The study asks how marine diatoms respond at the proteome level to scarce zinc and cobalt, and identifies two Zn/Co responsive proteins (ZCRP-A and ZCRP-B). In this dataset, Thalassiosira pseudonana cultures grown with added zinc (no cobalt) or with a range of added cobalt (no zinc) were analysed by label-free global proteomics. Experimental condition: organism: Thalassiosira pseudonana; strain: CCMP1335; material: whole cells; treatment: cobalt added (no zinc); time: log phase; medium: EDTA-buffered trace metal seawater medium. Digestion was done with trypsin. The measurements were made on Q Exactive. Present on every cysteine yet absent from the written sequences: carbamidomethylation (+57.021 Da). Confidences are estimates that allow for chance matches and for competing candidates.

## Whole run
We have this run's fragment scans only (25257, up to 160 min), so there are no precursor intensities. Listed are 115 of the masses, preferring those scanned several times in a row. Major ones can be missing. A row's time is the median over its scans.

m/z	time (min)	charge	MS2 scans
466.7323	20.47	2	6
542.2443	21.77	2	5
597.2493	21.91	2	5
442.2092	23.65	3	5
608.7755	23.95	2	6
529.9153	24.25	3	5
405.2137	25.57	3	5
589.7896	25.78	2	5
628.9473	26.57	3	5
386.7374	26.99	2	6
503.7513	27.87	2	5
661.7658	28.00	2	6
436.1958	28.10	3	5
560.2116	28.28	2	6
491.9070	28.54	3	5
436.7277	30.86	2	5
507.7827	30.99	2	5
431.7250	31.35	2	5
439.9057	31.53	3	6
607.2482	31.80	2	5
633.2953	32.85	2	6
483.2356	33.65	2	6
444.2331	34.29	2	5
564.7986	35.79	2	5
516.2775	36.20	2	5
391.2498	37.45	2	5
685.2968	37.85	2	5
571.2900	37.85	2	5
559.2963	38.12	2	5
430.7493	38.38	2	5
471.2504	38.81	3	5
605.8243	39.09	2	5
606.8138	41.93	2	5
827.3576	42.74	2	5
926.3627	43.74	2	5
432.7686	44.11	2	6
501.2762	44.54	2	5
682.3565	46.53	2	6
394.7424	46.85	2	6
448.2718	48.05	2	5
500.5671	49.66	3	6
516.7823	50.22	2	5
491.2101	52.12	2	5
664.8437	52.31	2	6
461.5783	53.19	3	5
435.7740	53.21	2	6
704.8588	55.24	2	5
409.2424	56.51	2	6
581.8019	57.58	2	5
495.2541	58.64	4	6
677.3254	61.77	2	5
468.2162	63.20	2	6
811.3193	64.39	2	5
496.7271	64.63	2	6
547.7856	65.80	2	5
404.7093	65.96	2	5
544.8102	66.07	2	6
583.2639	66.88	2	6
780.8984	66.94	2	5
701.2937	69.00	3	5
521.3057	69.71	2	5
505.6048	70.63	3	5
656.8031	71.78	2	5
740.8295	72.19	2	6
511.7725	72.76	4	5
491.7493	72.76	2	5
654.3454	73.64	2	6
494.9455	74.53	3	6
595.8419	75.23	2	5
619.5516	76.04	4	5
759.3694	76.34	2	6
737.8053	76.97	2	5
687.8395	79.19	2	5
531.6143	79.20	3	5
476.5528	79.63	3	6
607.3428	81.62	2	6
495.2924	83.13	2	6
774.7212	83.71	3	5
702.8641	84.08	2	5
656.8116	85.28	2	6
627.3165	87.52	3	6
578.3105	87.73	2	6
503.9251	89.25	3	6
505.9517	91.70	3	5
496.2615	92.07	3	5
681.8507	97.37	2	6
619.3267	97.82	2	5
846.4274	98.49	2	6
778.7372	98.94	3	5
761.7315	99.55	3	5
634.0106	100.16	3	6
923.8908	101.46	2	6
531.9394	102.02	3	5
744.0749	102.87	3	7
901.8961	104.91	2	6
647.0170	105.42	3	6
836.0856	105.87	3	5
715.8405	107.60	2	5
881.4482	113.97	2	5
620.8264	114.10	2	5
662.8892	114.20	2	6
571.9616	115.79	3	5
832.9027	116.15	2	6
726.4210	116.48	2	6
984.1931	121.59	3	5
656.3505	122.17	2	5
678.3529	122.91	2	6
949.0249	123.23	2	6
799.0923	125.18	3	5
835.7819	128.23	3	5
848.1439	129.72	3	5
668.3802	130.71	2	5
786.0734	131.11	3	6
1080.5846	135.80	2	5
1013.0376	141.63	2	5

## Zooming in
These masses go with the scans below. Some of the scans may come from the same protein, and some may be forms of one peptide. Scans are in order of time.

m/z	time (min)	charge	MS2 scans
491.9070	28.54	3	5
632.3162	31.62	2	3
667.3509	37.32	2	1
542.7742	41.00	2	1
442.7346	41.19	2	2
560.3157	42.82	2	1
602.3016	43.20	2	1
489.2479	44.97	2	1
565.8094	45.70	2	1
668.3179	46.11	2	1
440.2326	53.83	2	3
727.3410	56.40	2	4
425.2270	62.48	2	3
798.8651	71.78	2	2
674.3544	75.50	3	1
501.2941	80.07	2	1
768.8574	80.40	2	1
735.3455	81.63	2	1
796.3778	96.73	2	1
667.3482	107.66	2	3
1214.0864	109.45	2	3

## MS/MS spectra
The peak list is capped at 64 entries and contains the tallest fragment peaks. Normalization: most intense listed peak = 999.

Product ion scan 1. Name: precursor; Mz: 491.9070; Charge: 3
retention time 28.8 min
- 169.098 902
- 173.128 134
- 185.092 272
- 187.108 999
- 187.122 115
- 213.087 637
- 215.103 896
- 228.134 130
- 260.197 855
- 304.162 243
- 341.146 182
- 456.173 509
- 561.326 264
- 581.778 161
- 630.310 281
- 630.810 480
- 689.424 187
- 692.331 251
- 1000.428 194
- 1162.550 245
Putative peptide: VDPDQDDKATEIK, very likely, 90%
From: Nitrate/nitrite transporter (NRT2, B5YNF5, Thalassiosira pseudonana)
Assigned peaks:
internal DP-CO: 185.092
a2: 187.108
internal DP: 213.087
b2: 215.103
y2: 260.197
internal PDQ: 341.146
internal DPDQ: 456.173
y5: 561.326
y10++: 581.778
y11++: 630.310
y6: 689.424
y10: 1162.550

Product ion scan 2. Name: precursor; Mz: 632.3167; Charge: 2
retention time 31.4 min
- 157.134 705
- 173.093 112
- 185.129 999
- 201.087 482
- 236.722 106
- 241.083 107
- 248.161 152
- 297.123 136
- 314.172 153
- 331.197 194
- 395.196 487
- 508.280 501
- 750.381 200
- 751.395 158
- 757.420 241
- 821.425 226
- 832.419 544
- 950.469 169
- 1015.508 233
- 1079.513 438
Putative peptide: IAEEANQIM(+15.99)TK, near certain, 99%
From: SSD domain-containing protein (THAPSDRAFT_21161, B8BTM9, Thalassiosira pseudonana)
Assigned peaks:
a2: 157.134
internal AE-CO: 173.093
b2: 185.129
internal AE: 201.087
y2: 248.161
b3: 314.172
y3-CH4SO: 331.197
y3: 395.196
y4: 508.280
y6: 750.381
y7-CH4SO: 757.420
y7: 821.425
y8: 950.469
y9-CH4SO: 1015.508
y9: 1079.513

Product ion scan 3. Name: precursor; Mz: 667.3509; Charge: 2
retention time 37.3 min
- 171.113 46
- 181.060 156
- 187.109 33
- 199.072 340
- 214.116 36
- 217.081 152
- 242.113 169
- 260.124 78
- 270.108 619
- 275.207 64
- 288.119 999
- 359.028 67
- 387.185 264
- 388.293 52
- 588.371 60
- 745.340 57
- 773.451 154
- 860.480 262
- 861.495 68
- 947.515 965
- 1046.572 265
Putative peptide: (+42.01)-SSAVSSGQAEIKK, near certain, 99%
From: Nitrate/nitrite transporter (NRT2, B5YNF5, Thalassiosira pseudonana)
Assigned peaks:
internal AV: 171.113
internal VS: 187.109
b2-H2O: 199.072
b2: 217.081
a3: 260.124
b3-H2O: 270.108
y2: 275.207
b3: 288.119
b4: 387.185
y3: 388.293
y5: 588.371
y7: 773.451
y8: 860.480
y9: 947.515

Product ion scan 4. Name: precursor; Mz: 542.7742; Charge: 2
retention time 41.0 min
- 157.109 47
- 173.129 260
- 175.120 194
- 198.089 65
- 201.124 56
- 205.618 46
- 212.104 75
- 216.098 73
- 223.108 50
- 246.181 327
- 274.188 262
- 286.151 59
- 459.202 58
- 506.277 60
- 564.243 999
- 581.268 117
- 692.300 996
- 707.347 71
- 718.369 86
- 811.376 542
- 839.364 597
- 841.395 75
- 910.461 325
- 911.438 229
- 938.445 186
Putative peptide: REYDQFVK, near certain, 99%
From: SSD domain-containing protein (THAPSDRAFT_21161, B8BTM9, Thalassiosira pseudonana)
Assigned peaks:
y2: 246.181
b2: 286.151
b4: 564.243
b5: 692.300
a6: 811.376
b6: 839.364
b7: 938.445

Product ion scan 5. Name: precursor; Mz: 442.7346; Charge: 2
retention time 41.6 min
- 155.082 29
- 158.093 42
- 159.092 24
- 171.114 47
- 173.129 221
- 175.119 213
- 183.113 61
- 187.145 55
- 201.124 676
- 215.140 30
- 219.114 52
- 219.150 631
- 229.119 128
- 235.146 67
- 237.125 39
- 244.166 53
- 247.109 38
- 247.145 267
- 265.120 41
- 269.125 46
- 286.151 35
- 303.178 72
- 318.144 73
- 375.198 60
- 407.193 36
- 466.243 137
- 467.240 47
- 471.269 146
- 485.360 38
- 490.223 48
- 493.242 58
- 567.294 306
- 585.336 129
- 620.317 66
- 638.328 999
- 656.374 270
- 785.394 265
Putative peptide: VFATYAGR, near certain, 99%
From: Ubiquitin-like domain-containing protein (THAPSDRAFT_33780, B8BZG8, Thalassiosira pseudonana)
Assigned peaks:
y1-NH3: 158.093
y1: 175.119
internal FA: 219.114
a2: 219.150
internal TY-CO: 237.125
internal TY-H2O: 247.109
b2: 247.145
internal TY: 265.120
y3-NH3: 286.151
y3: 303.178
internal ATYA: 407.193
y4: 466.243
y5: 567.294
y6-H2O: 620.317
y6: 638.328
y7: 785.394

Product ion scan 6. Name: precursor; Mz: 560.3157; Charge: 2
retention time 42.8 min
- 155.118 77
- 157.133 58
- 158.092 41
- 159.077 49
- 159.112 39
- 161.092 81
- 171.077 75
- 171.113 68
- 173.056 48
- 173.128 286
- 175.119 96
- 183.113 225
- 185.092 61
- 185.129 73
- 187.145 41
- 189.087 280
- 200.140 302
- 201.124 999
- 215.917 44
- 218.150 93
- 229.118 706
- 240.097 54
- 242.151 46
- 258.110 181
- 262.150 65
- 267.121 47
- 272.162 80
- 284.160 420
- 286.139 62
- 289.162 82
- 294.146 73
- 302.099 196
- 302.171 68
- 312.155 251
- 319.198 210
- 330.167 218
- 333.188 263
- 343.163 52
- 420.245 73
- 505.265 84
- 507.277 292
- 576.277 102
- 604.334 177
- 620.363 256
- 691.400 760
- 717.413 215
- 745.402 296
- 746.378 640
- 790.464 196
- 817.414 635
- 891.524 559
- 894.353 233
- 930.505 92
Putative peptide: VETVALSTTAK, near certain, 99%
From: 26S proteasome regulatory subunit Rpn2 26S subunit, non-atpase (RPN2, B8LBP1, Thalassiosira pseudonana)
Assigned peaks:
internal AL-CO: 157.133
internal ST-CO: 161.092
internal ST-H2O: 171.077
internal VA: 171.113
internal AL: 185.129
internal ST: 189.087
y2-H2O: 200.140
a2: 201.124
y2: 218.150
b2: 229.118
internal TVA: 272.162
a3: 302.171
b3-H2O: 312.155
y3: 319.198
b3: 330.167
y4: 420.245
y5: 507.277
y6: 620.363
y7: 691.400
y8: 790.464

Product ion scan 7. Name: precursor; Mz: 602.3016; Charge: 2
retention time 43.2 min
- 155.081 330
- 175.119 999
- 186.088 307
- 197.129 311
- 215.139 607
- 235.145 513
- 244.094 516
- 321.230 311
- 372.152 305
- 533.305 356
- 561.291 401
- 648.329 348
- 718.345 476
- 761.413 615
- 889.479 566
Putative peptide: GADAGAIDVTGTR, near certain, 99%
From: Spliceosome associated factor 3b, subunit 3 130kD spliceosome associated protein (THAPS_35239, B5YNU8, Thalassiosira pseudonana)
Assigned peaks:
y1: 175.119
b3: 244.094
b5: 372.152
y5: 533.305
y6: 648.329
y7: 761.413
y9: 889.479

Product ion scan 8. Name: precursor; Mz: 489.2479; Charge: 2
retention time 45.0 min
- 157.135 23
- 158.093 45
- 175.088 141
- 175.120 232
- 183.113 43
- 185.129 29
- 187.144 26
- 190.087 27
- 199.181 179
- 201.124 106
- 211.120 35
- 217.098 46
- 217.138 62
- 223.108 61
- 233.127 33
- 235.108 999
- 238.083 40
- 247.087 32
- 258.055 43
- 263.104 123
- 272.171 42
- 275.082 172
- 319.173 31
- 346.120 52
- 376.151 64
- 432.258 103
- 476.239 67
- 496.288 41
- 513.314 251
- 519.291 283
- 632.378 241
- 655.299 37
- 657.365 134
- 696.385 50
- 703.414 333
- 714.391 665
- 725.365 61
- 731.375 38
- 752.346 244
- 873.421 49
Putative peptide: NCALSLGSR, very likely, 90%
From: 26S proteasome regulatory subunit Rpn2 26S subunit, non-atpase (RPN2, B8LBP1, Thalassiosira pseudonana)
Assigned peaks:
y1-NH3: 158.093
y1: 175.120
a2: 247.087
b2-NH3: 258.055
b2: 275.082
y3: 319.173
b3: 346.120
y4: 432.258
y5: 519.291
y6: 632.378
y7: 703.414

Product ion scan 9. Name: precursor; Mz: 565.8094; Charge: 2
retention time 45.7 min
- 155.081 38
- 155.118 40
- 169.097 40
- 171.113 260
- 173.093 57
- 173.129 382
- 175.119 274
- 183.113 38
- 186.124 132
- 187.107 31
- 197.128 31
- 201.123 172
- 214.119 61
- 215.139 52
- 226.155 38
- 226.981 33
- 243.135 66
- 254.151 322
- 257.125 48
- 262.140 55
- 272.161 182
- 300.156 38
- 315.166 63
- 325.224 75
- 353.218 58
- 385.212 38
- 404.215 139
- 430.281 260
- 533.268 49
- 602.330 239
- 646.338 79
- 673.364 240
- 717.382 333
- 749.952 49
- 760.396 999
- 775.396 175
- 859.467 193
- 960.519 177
Putative peptide: VATVSAGDALAR, near certain, 99%
From: AMP-dependent synthetase/ligase domain-containing protein (THAPSDRAFT_1880, B8BS70, Thalassiosira pseudonana)
Assigned peaks:
internal AT-H2O: 155.081
internal VS-H2O: 169.097
b2: 171.113
internal AT: 173.093
internal TV-CO: 173.129
y1: 175.119
internal TV-H2O: 183.113
internal VS: 187.107
internal TV: 201.123
b3-H2O: 254.151
b3: 272.161
internal DAL: 300.156
internal VSAG: 315.166
b4-H2O: 353.218
y4: 430.281
y6: 602.330
y7: 673.364
y8: 760.396
y9: 859.467
y10: 960.519

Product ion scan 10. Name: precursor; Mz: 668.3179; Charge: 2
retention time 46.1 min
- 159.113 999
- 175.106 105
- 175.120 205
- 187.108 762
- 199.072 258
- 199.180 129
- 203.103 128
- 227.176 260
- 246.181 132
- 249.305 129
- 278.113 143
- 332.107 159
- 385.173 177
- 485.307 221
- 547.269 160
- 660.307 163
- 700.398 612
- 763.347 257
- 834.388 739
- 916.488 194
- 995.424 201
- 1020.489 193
Putative peptide: SVESVASEDADVK, near certain, 99%
From: Cation efflux protein (THAPSDRAFT_260789, B8BT33, Thalassiosira pseudonana)
Assigned peaks:
a2: 159.113
b2: 187.108
y2: 246.181
internal SED: 332.107
b4-H2O: 385.173
y5: 547.269
b7: 660.307
y7: 763.347
y8: 834.388
y10: 1020.489

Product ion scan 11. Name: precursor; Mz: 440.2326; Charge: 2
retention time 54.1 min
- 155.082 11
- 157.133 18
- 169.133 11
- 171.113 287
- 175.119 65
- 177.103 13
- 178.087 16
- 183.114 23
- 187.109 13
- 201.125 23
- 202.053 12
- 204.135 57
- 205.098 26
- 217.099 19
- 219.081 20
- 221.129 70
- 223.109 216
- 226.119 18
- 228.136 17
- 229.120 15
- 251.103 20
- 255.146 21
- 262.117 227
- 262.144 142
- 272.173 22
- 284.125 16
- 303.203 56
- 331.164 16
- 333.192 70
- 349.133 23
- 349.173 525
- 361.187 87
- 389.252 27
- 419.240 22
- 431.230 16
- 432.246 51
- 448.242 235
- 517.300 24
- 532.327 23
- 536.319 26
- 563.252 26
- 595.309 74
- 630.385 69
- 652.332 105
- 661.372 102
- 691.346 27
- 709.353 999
Putative peptide: GLGGFVSDK, near certain, 99%
From: Nitrate/nitrite transporter (NRT2, B5YNF5, Thalassiosira pseudonana)
Assigned peaks:
b2: 171.113
internal GF-CO: 177.103
internal VS: 187.109
internal GF: 205.098
b3: 228.136
internal GGF: 262.117
y3-H2O: 331.164
y3: 349.173
internal GGFV: 361.187
parent-H2O++: 431.230
y4: 448.242
y5: 595.309
y6: 652.332
y7-H2O: 691.346
y7: 709.353

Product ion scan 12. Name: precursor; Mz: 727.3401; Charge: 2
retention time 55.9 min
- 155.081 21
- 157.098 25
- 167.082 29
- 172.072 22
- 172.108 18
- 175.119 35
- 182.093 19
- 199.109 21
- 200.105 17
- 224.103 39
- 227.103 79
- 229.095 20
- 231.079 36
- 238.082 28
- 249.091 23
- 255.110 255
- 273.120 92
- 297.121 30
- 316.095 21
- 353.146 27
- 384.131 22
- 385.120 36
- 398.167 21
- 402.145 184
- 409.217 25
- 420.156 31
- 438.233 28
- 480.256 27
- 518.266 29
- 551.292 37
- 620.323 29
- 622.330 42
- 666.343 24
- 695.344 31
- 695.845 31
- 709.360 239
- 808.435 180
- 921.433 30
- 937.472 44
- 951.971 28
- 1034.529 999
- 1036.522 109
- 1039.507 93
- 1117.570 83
Putative peptide: NGTM(+15.99)PEVSAAASFR, near certain, 99%
From: Nitrate/nitrite transporter (NRT2, B5YNF5, Thalassiosira pseudonana)
Assigned peaks:
b2: 172.072
y1: 175.119
internal PE-CO: 199.109
internal PE: 227.103
internal TM(+15.99)-H2O: 231.079
internal TM(+15.99): 249.091
b3-H2O: 255.110
b3: 273.120
b4-H2O: 402.145
y3: 409.217
b4: 420.156
y4: 480.256
y5: 551.292
y6: 622.330
parent-CH4SO++: 695.344
parent-CH4SO++ M+1: 695.845
y7: 709.360
y8: 808.435
y9: 937.472
y10: 1034.529
y11-CH4SO: 1117.570

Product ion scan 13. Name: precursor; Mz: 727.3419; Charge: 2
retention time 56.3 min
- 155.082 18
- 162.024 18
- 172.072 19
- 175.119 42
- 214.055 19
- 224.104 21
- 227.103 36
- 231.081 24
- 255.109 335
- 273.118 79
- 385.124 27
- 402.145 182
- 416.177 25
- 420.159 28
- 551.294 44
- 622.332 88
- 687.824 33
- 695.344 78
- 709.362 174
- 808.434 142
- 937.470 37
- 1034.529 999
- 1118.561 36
The same precursor as scan 12 and at about the same time. Recurring here: that scan's b4, y1, y5, y6, y7, y8, y9 and y10.
Putative peptide: NGTM(+15.99)PEVSAAASFR, near certain, 99%
From: Nitrate/nitrite transporter (NRT2, B5YNF5, Thalassiosira pseudonana)
Assigned peaks:
b2: 172.072
y1: 175.119
internal PE: 227.103
b3-H2O: 255.109
b3: 273.118
b4-H2O: 402.145
b4: 420.159
y5: 551.294
y6: 622.332
parent-CH4SO++: 695.344
y7: 709.362
y8: 808.434
y9: 937.470
y10: 1034.529

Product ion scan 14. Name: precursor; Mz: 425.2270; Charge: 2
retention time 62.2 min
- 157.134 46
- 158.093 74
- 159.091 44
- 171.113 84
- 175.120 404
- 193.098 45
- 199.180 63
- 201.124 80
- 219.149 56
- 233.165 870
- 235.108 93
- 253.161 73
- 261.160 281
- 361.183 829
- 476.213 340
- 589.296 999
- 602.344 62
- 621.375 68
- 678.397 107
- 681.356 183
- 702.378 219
Putative peptide: FLLDGER, near certain, 99%
From: Ubiquitin-like domain-containing protein (THAPSDRAFT_33780, B8BZG8, Thalassiosira pseudonana)
Assigned peaks:
y1-NH3: 158.093
y1: 175.120
a2: 233.165
b2: 261.160
y3: 361.183
y4: 476.213
y5: 589.296
y6: 702.378

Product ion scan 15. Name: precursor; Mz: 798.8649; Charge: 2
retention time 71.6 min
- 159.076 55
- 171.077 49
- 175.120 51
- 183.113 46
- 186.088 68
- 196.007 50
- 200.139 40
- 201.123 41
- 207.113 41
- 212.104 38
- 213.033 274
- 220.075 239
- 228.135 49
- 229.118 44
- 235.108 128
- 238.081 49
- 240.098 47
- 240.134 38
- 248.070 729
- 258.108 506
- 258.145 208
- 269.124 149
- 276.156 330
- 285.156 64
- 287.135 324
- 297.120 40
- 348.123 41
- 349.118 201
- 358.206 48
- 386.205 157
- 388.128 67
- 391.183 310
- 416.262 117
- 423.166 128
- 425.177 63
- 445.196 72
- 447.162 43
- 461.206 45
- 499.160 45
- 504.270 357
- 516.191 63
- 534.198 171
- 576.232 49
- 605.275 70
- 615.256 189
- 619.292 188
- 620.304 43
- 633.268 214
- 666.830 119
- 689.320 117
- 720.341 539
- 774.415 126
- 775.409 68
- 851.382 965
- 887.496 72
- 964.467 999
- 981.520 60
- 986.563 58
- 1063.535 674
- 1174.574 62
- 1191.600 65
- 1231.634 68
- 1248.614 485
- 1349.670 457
Putative peptide: SCTGQVIMTDLDEK, near certain, 99%
From: SSD domain-containing protein (THAPSDRAFT_21161, B8BTM9, Thalassiosira pseudonana)
Assigned peaks:
internal TG: 159.076
internal GQ: 186.088
internal QV-CO: 200.139
internal DL-CO: 201.123
a2: 220.075
internal QV: 228.135
internal DL: 229.118
b2: 248.070
y2-H2O: 258.145
internal TGQ-H2O: 269.124
y2: 276.156
internal GQV: 285.156
internal TGQ: 287.135
internal MTD: 348.123
b3: 349.118
internal TGQV: 386.205
b4-H2O: 388.128
y3: 391.183
internal TDLD: 445.196
internal IMTD: 461.206
y4: 504.270
b5-H2O: 516.191
b5: 534.198
a6: 605.275
b6-H2O: 615.256
y5: 619.292
b6: 633.268
y6: 720.341
y7: 851.382
y8: 964.467
y9: 1063.535
y10-NH3: 1174.574
y10: 1191.600
y11: 1248.614
y12: 1349.670
Further peaks fit a co-eluting peptide: YAETGSVISVGDGIAR (2+), giving y1 175.120, b2 235.108, y4 416.262, y8 774.415, y9 887.496, y10 986.563

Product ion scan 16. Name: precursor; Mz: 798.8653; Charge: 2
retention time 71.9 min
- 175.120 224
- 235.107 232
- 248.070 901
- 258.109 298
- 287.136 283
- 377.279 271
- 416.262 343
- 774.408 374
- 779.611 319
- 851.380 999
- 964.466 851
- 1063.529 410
Same precursor as scan 15 and at about the same time. Recurring here: that scan's b2, y7, y8 and y9.
Putative peptide: SCTGQVIMTDLDEK, very likely, 90%
From: SSD domain-containing protein (THAPSDRAFT_21161, B8BTM9, Thalassiosira pseudonana)
Assigned peaks:
b2: 248.070
internal TGQ: 287.136
y7: 851.380
y8: 964.466
y9: 1063.529

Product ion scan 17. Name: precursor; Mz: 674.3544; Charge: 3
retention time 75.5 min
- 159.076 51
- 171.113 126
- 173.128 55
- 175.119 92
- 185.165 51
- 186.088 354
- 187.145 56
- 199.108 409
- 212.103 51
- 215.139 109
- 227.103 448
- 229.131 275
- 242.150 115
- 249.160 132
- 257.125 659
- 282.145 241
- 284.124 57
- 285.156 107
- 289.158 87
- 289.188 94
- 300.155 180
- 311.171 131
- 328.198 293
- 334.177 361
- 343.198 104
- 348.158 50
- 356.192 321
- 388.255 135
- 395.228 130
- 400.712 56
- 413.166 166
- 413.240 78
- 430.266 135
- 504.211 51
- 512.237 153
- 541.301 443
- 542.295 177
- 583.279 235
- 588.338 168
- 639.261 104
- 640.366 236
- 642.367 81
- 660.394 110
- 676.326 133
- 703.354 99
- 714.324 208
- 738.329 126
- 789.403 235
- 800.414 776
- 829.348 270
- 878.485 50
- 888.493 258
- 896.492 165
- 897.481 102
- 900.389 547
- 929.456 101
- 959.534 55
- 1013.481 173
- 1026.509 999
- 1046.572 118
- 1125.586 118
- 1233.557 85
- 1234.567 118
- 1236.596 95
Putative peptide: AGGAVPTTLQVPEPDAEVAAK, near certain, 99%
From: Nitrate/nitrite transporter (NRT2, B5YNF5, Thalassiosira pseudonana)
Assigned peaks:
b3: 186.088
a4: 229.131
internal VAA: 242.150
b4: 257.125
internal PTT-H2O: 282.145
internal PDA: 284.124
internal GGAV: 285.156
y3: 289.188
internal PTT: 300.155
a5: 328.198
internal TLQ: 343.198
b5: 356.192
y4: 388.255
y8++: 400.712
internal EPDA: 413.166
internal PTTL: 413.240
internal PDAEV: 512.237
internal PTTLQ: 541.301
y6: 588.338
internal PEPDAE: 639.261
internal PTTLQV: 640.366
y7: 703.354
y8: 800.414
b10-H2O: 878.485
b10: 896.492
y9: 929.456
y10: 1026.509
y11: 1125.586
y12-NH3: 1236.596

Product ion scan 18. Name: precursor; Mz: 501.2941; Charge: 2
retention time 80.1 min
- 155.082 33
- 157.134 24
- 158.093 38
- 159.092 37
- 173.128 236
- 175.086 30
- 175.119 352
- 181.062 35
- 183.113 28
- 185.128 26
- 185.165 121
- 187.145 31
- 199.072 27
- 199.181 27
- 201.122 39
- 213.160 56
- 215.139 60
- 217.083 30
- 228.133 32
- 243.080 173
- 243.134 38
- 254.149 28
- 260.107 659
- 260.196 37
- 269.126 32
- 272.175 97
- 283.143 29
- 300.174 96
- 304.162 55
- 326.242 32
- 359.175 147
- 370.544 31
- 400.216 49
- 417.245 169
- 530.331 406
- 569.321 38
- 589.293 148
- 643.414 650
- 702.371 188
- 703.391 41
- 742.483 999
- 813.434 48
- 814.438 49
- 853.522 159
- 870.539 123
Putative peptide: MNLIELLR, toss-up, 45%
From: Uncharacterized protein (CDEB00056_LOCUS23818, A0A7S3QJ78, Chaetoceros debilis), if the peptide is right
Assigned peaks:
y1-NH3: 158.093
y1: 175.119
b3: 359.175
y4: 530.331
y5: 643.414
y7-NH3: 853.522
y7: 870.539

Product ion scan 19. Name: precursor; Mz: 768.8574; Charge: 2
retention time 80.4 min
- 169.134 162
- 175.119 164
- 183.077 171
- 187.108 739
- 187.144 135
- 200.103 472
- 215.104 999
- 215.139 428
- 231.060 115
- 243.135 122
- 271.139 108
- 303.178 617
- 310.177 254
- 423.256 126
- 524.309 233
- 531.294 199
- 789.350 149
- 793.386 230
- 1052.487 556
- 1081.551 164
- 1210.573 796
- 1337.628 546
Putative peptide: AQADVCVFDLDQR, near certain, 99%
From: 26S proteasome regulatory subunit Rpn2 26S subunit, non-atpase (RPN2, B8LBP1, Thalassiosira pseudonana)
Assigned peaks:
y1: 175.119
b2-NH3: 183.077
internal DV-CO: 187.108
b2: 200.103
internal DV: 215.104
b3: 271.139
y2: 303.178
y4: 531.294
y6: 793.386
y8: 1052.487
y11: 1337.628

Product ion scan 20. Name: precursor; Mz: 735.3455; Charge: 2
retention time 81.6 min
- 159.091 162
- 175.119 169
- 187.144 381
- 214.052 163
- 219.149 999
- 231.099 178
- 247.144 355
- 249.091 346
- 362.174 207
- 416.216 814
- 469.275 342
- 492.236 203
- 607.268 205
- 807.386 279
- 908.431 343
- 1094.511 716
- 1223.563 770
Putative peptide: FVEWTSLDESTR, near certain, 99%
From: Uncharacterized protein (THAPSDRAFT_23778, B8C712, Thalassiosira pseudonana)
Assigned peaks:
immonium W: 159.091
y1: 175.119
a2: 219.149
b2: 247.144
y4: 492.236
y5: 607.268
y7: 807.386
y8: 908.431
y9: 1094.511
y10: 1223.563

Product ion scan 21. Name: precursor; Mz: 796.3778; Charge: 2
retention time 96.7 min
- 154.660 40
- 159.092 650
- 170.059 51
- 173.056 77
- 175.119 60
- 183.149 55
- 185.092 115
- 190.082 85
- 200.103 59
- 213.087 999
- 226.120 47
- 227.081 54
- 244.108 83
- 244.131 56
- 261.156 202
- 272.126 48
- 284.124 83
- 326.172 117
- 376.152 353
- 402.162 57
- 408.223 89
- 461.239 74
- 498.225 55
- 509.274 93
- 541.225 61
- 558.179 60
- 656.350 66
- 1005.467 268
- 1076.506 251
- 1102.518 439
Putative peptide: IPDYPDAYFTFNK as its M+1 isotope, near certain, 99%
From: Cytochrome c oxidase subunit 1 (cox1, A0A8F0WFL2, Thalassiosira pseudonana)
Assigned peaks:
a2: 183.149
y2-NH3: 244.131
y2: 261.156
internal PDA: 284.124
b3: 326.172
internal PDY: 376.152
y3: 408.223
y4: 509.274
y5: 656.350
y8: 1005.467
y9: 1102.518

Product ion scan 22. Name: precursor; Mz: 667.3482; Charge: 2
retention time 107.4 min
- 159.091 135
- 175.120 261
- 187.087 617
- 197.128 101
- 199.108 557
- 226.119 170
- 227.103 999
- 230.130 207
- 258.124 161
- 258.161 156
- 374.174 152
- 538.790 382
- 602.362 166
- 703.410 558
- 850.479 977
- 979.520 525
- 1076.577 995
Putative peptide: AWPEFTSILNR, near certain, 99%
From: AMP-dependent synthetase/ligase domain-containing protein (THAPSDRAFT_1880, B8BS70, Thalassiosira pseudonana)
Assigned peaks:
immonium W: 159.091
y1: 175.120
internal PE-CO: 199.108
internal PE: 227.103
a2: 230.130
b2: 258.124
internal PEF: 374.174
y9++: 538.790
y5: 602.362
y6: 703.410
y7: 850.479
y8: 979.520
y9: 1076.577

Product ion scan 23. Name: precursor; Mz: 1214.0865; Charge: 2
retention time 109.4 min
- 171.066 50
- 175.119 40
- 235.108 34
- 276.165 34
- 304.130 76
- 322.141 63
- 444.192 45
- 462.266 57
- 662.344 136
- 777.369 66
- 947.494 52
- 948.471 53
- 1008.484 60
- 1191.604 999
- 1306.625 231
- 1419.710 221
Putative peptide: YASVSAESNVLDPFGLDAESVTR, near certain, 99%
From: SSD domain-containing protein (THAPSDRAFT_21161, B8BTM9, Thalassiosira pseudonana)
Assigned peaks:
y1: 175.119
b2: 235.108
y2: 276.165
b3-H2O: 304.130
b3: 322.141
y4: 462.266
y6: 662.344
y7: 777.369
y11: 1191.604
y12: 1306.625
y13: 1419.710

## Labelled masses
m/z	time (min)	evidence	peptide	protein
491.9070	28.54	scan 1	VDPDQDDKATEIK	NRT2
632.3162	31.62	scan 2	IAEEANQIM(+15.99)TK	SSD domain-containing protein (B8BTM9)
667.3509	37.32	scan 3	(+42.01)-SSAVSSGQAEIKK	NRT2
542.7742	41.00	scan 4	REYDQFVK	SSD domain-containing protein (B8BTM9)
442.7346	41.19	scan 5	VFATYAGR	Ubiquitin-like domain-containing protein (B8BZG8)
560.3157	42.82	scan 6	VETVALSTTAK	RPN2
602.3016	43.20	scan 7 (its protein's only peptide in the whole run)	GADAGAIDVTGTR	Spliceosome associated factor 3b, subunit 3 130kD spliceosome associated protein (B5YNU8) (rests on one peptide)
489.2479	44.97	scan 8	NCALSLGSR	RPN2
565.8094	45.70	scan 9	VATVSAGDALAR	AMP-dependent synthetase/ligase domain-containing protein (B8BS70)
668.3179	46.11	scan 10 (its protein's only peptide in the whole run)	SVESVASEDADVK	Cation efflux protein (B8BT33) (rests on one peptide)
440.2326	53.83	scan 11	GLGGFVSDK	NRT2
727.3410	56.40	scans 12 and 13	NGTM(+15.99)PEVSAAASFR	NRT2
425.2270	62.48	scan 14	FLLDGER	Ubiquitin-like domain-containing protein (B8BZG8)
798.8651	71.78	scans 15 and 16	SCTGQVIMTDLDEK	SSD domain-containing protein (B8BTM9)
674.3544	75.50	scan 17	AGGAVPTTLQVPEPDAEVAAK	NRT2
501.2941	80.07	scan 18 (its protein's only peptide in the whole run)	MNLIELLR (only a guess)	Uncharacterized protein (A0A7S3QJ78), if the peptide is right (rests on one peptide)
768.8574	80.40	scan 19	AQADVCVFDLDQR	RPN2
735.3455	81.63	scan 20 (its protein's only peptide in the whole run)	FVEWTSLDESTR	Uncharacterized protein (B8C712) (rests on one peptide)
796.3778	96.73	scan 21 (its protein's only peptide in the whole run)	IPDYPDAYFTFNK as its M+1 isotope	cox1 (rests on one peptide)
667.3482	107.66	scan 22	AWPEFTSILNR	AMP-dependent synthetase/ligase domain-containing protein (B8BS70)
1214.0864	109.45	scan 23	YASVSAESNVLDPFGLDAESVTR	SSD domain-containing protein (B8BTM9)

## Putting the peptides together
- Scans 1, 3, 11, 12, 13 and 17: 5 peptides of Nitrate/nitrite transporter (NRT2, B5YNF5, Thalassiosira pseudonana). These scans cover residues 2-14, 22-34, 241-254, 314-322 and 461-481 of its 489 residues.
- Scans 2, 4, 15, 16 and 23: 4 peptides of SSD domain-containing protein (THAPSDRAFT_21161, B8BTM9, Thalassiosira pseudonana). These scans cover residues 889-944 of its 1118 residues.
- Scans 5 and 14: 2 peptides of Ubiquitin-like domain-containing protein (THAPSDRAFT_33780, B8BZG8, Thalassiosira pseudonana). These scans cover residues 19-26 and 36-42 of its 71 residues.
- Scans 6, 8 and 19: 3 peptides of 26S proteasome regulatory subunit Rpn2 26S subunit, non-atpase (RPN2, B8LBP1, Thalassiosira pseudonana). These scans cover residues 853-861, 939-949 and 1037-1049 of its 1130 residues.
- Scans 9 and 22: 2 peptides of AMP-dependent synthetase/ligase domain-containing protein (THAPSDRAFT_1880, B8BS70, Thalassiosira pseudonana). These scans cover residues 59-70 and 292-302 of its 314 residues.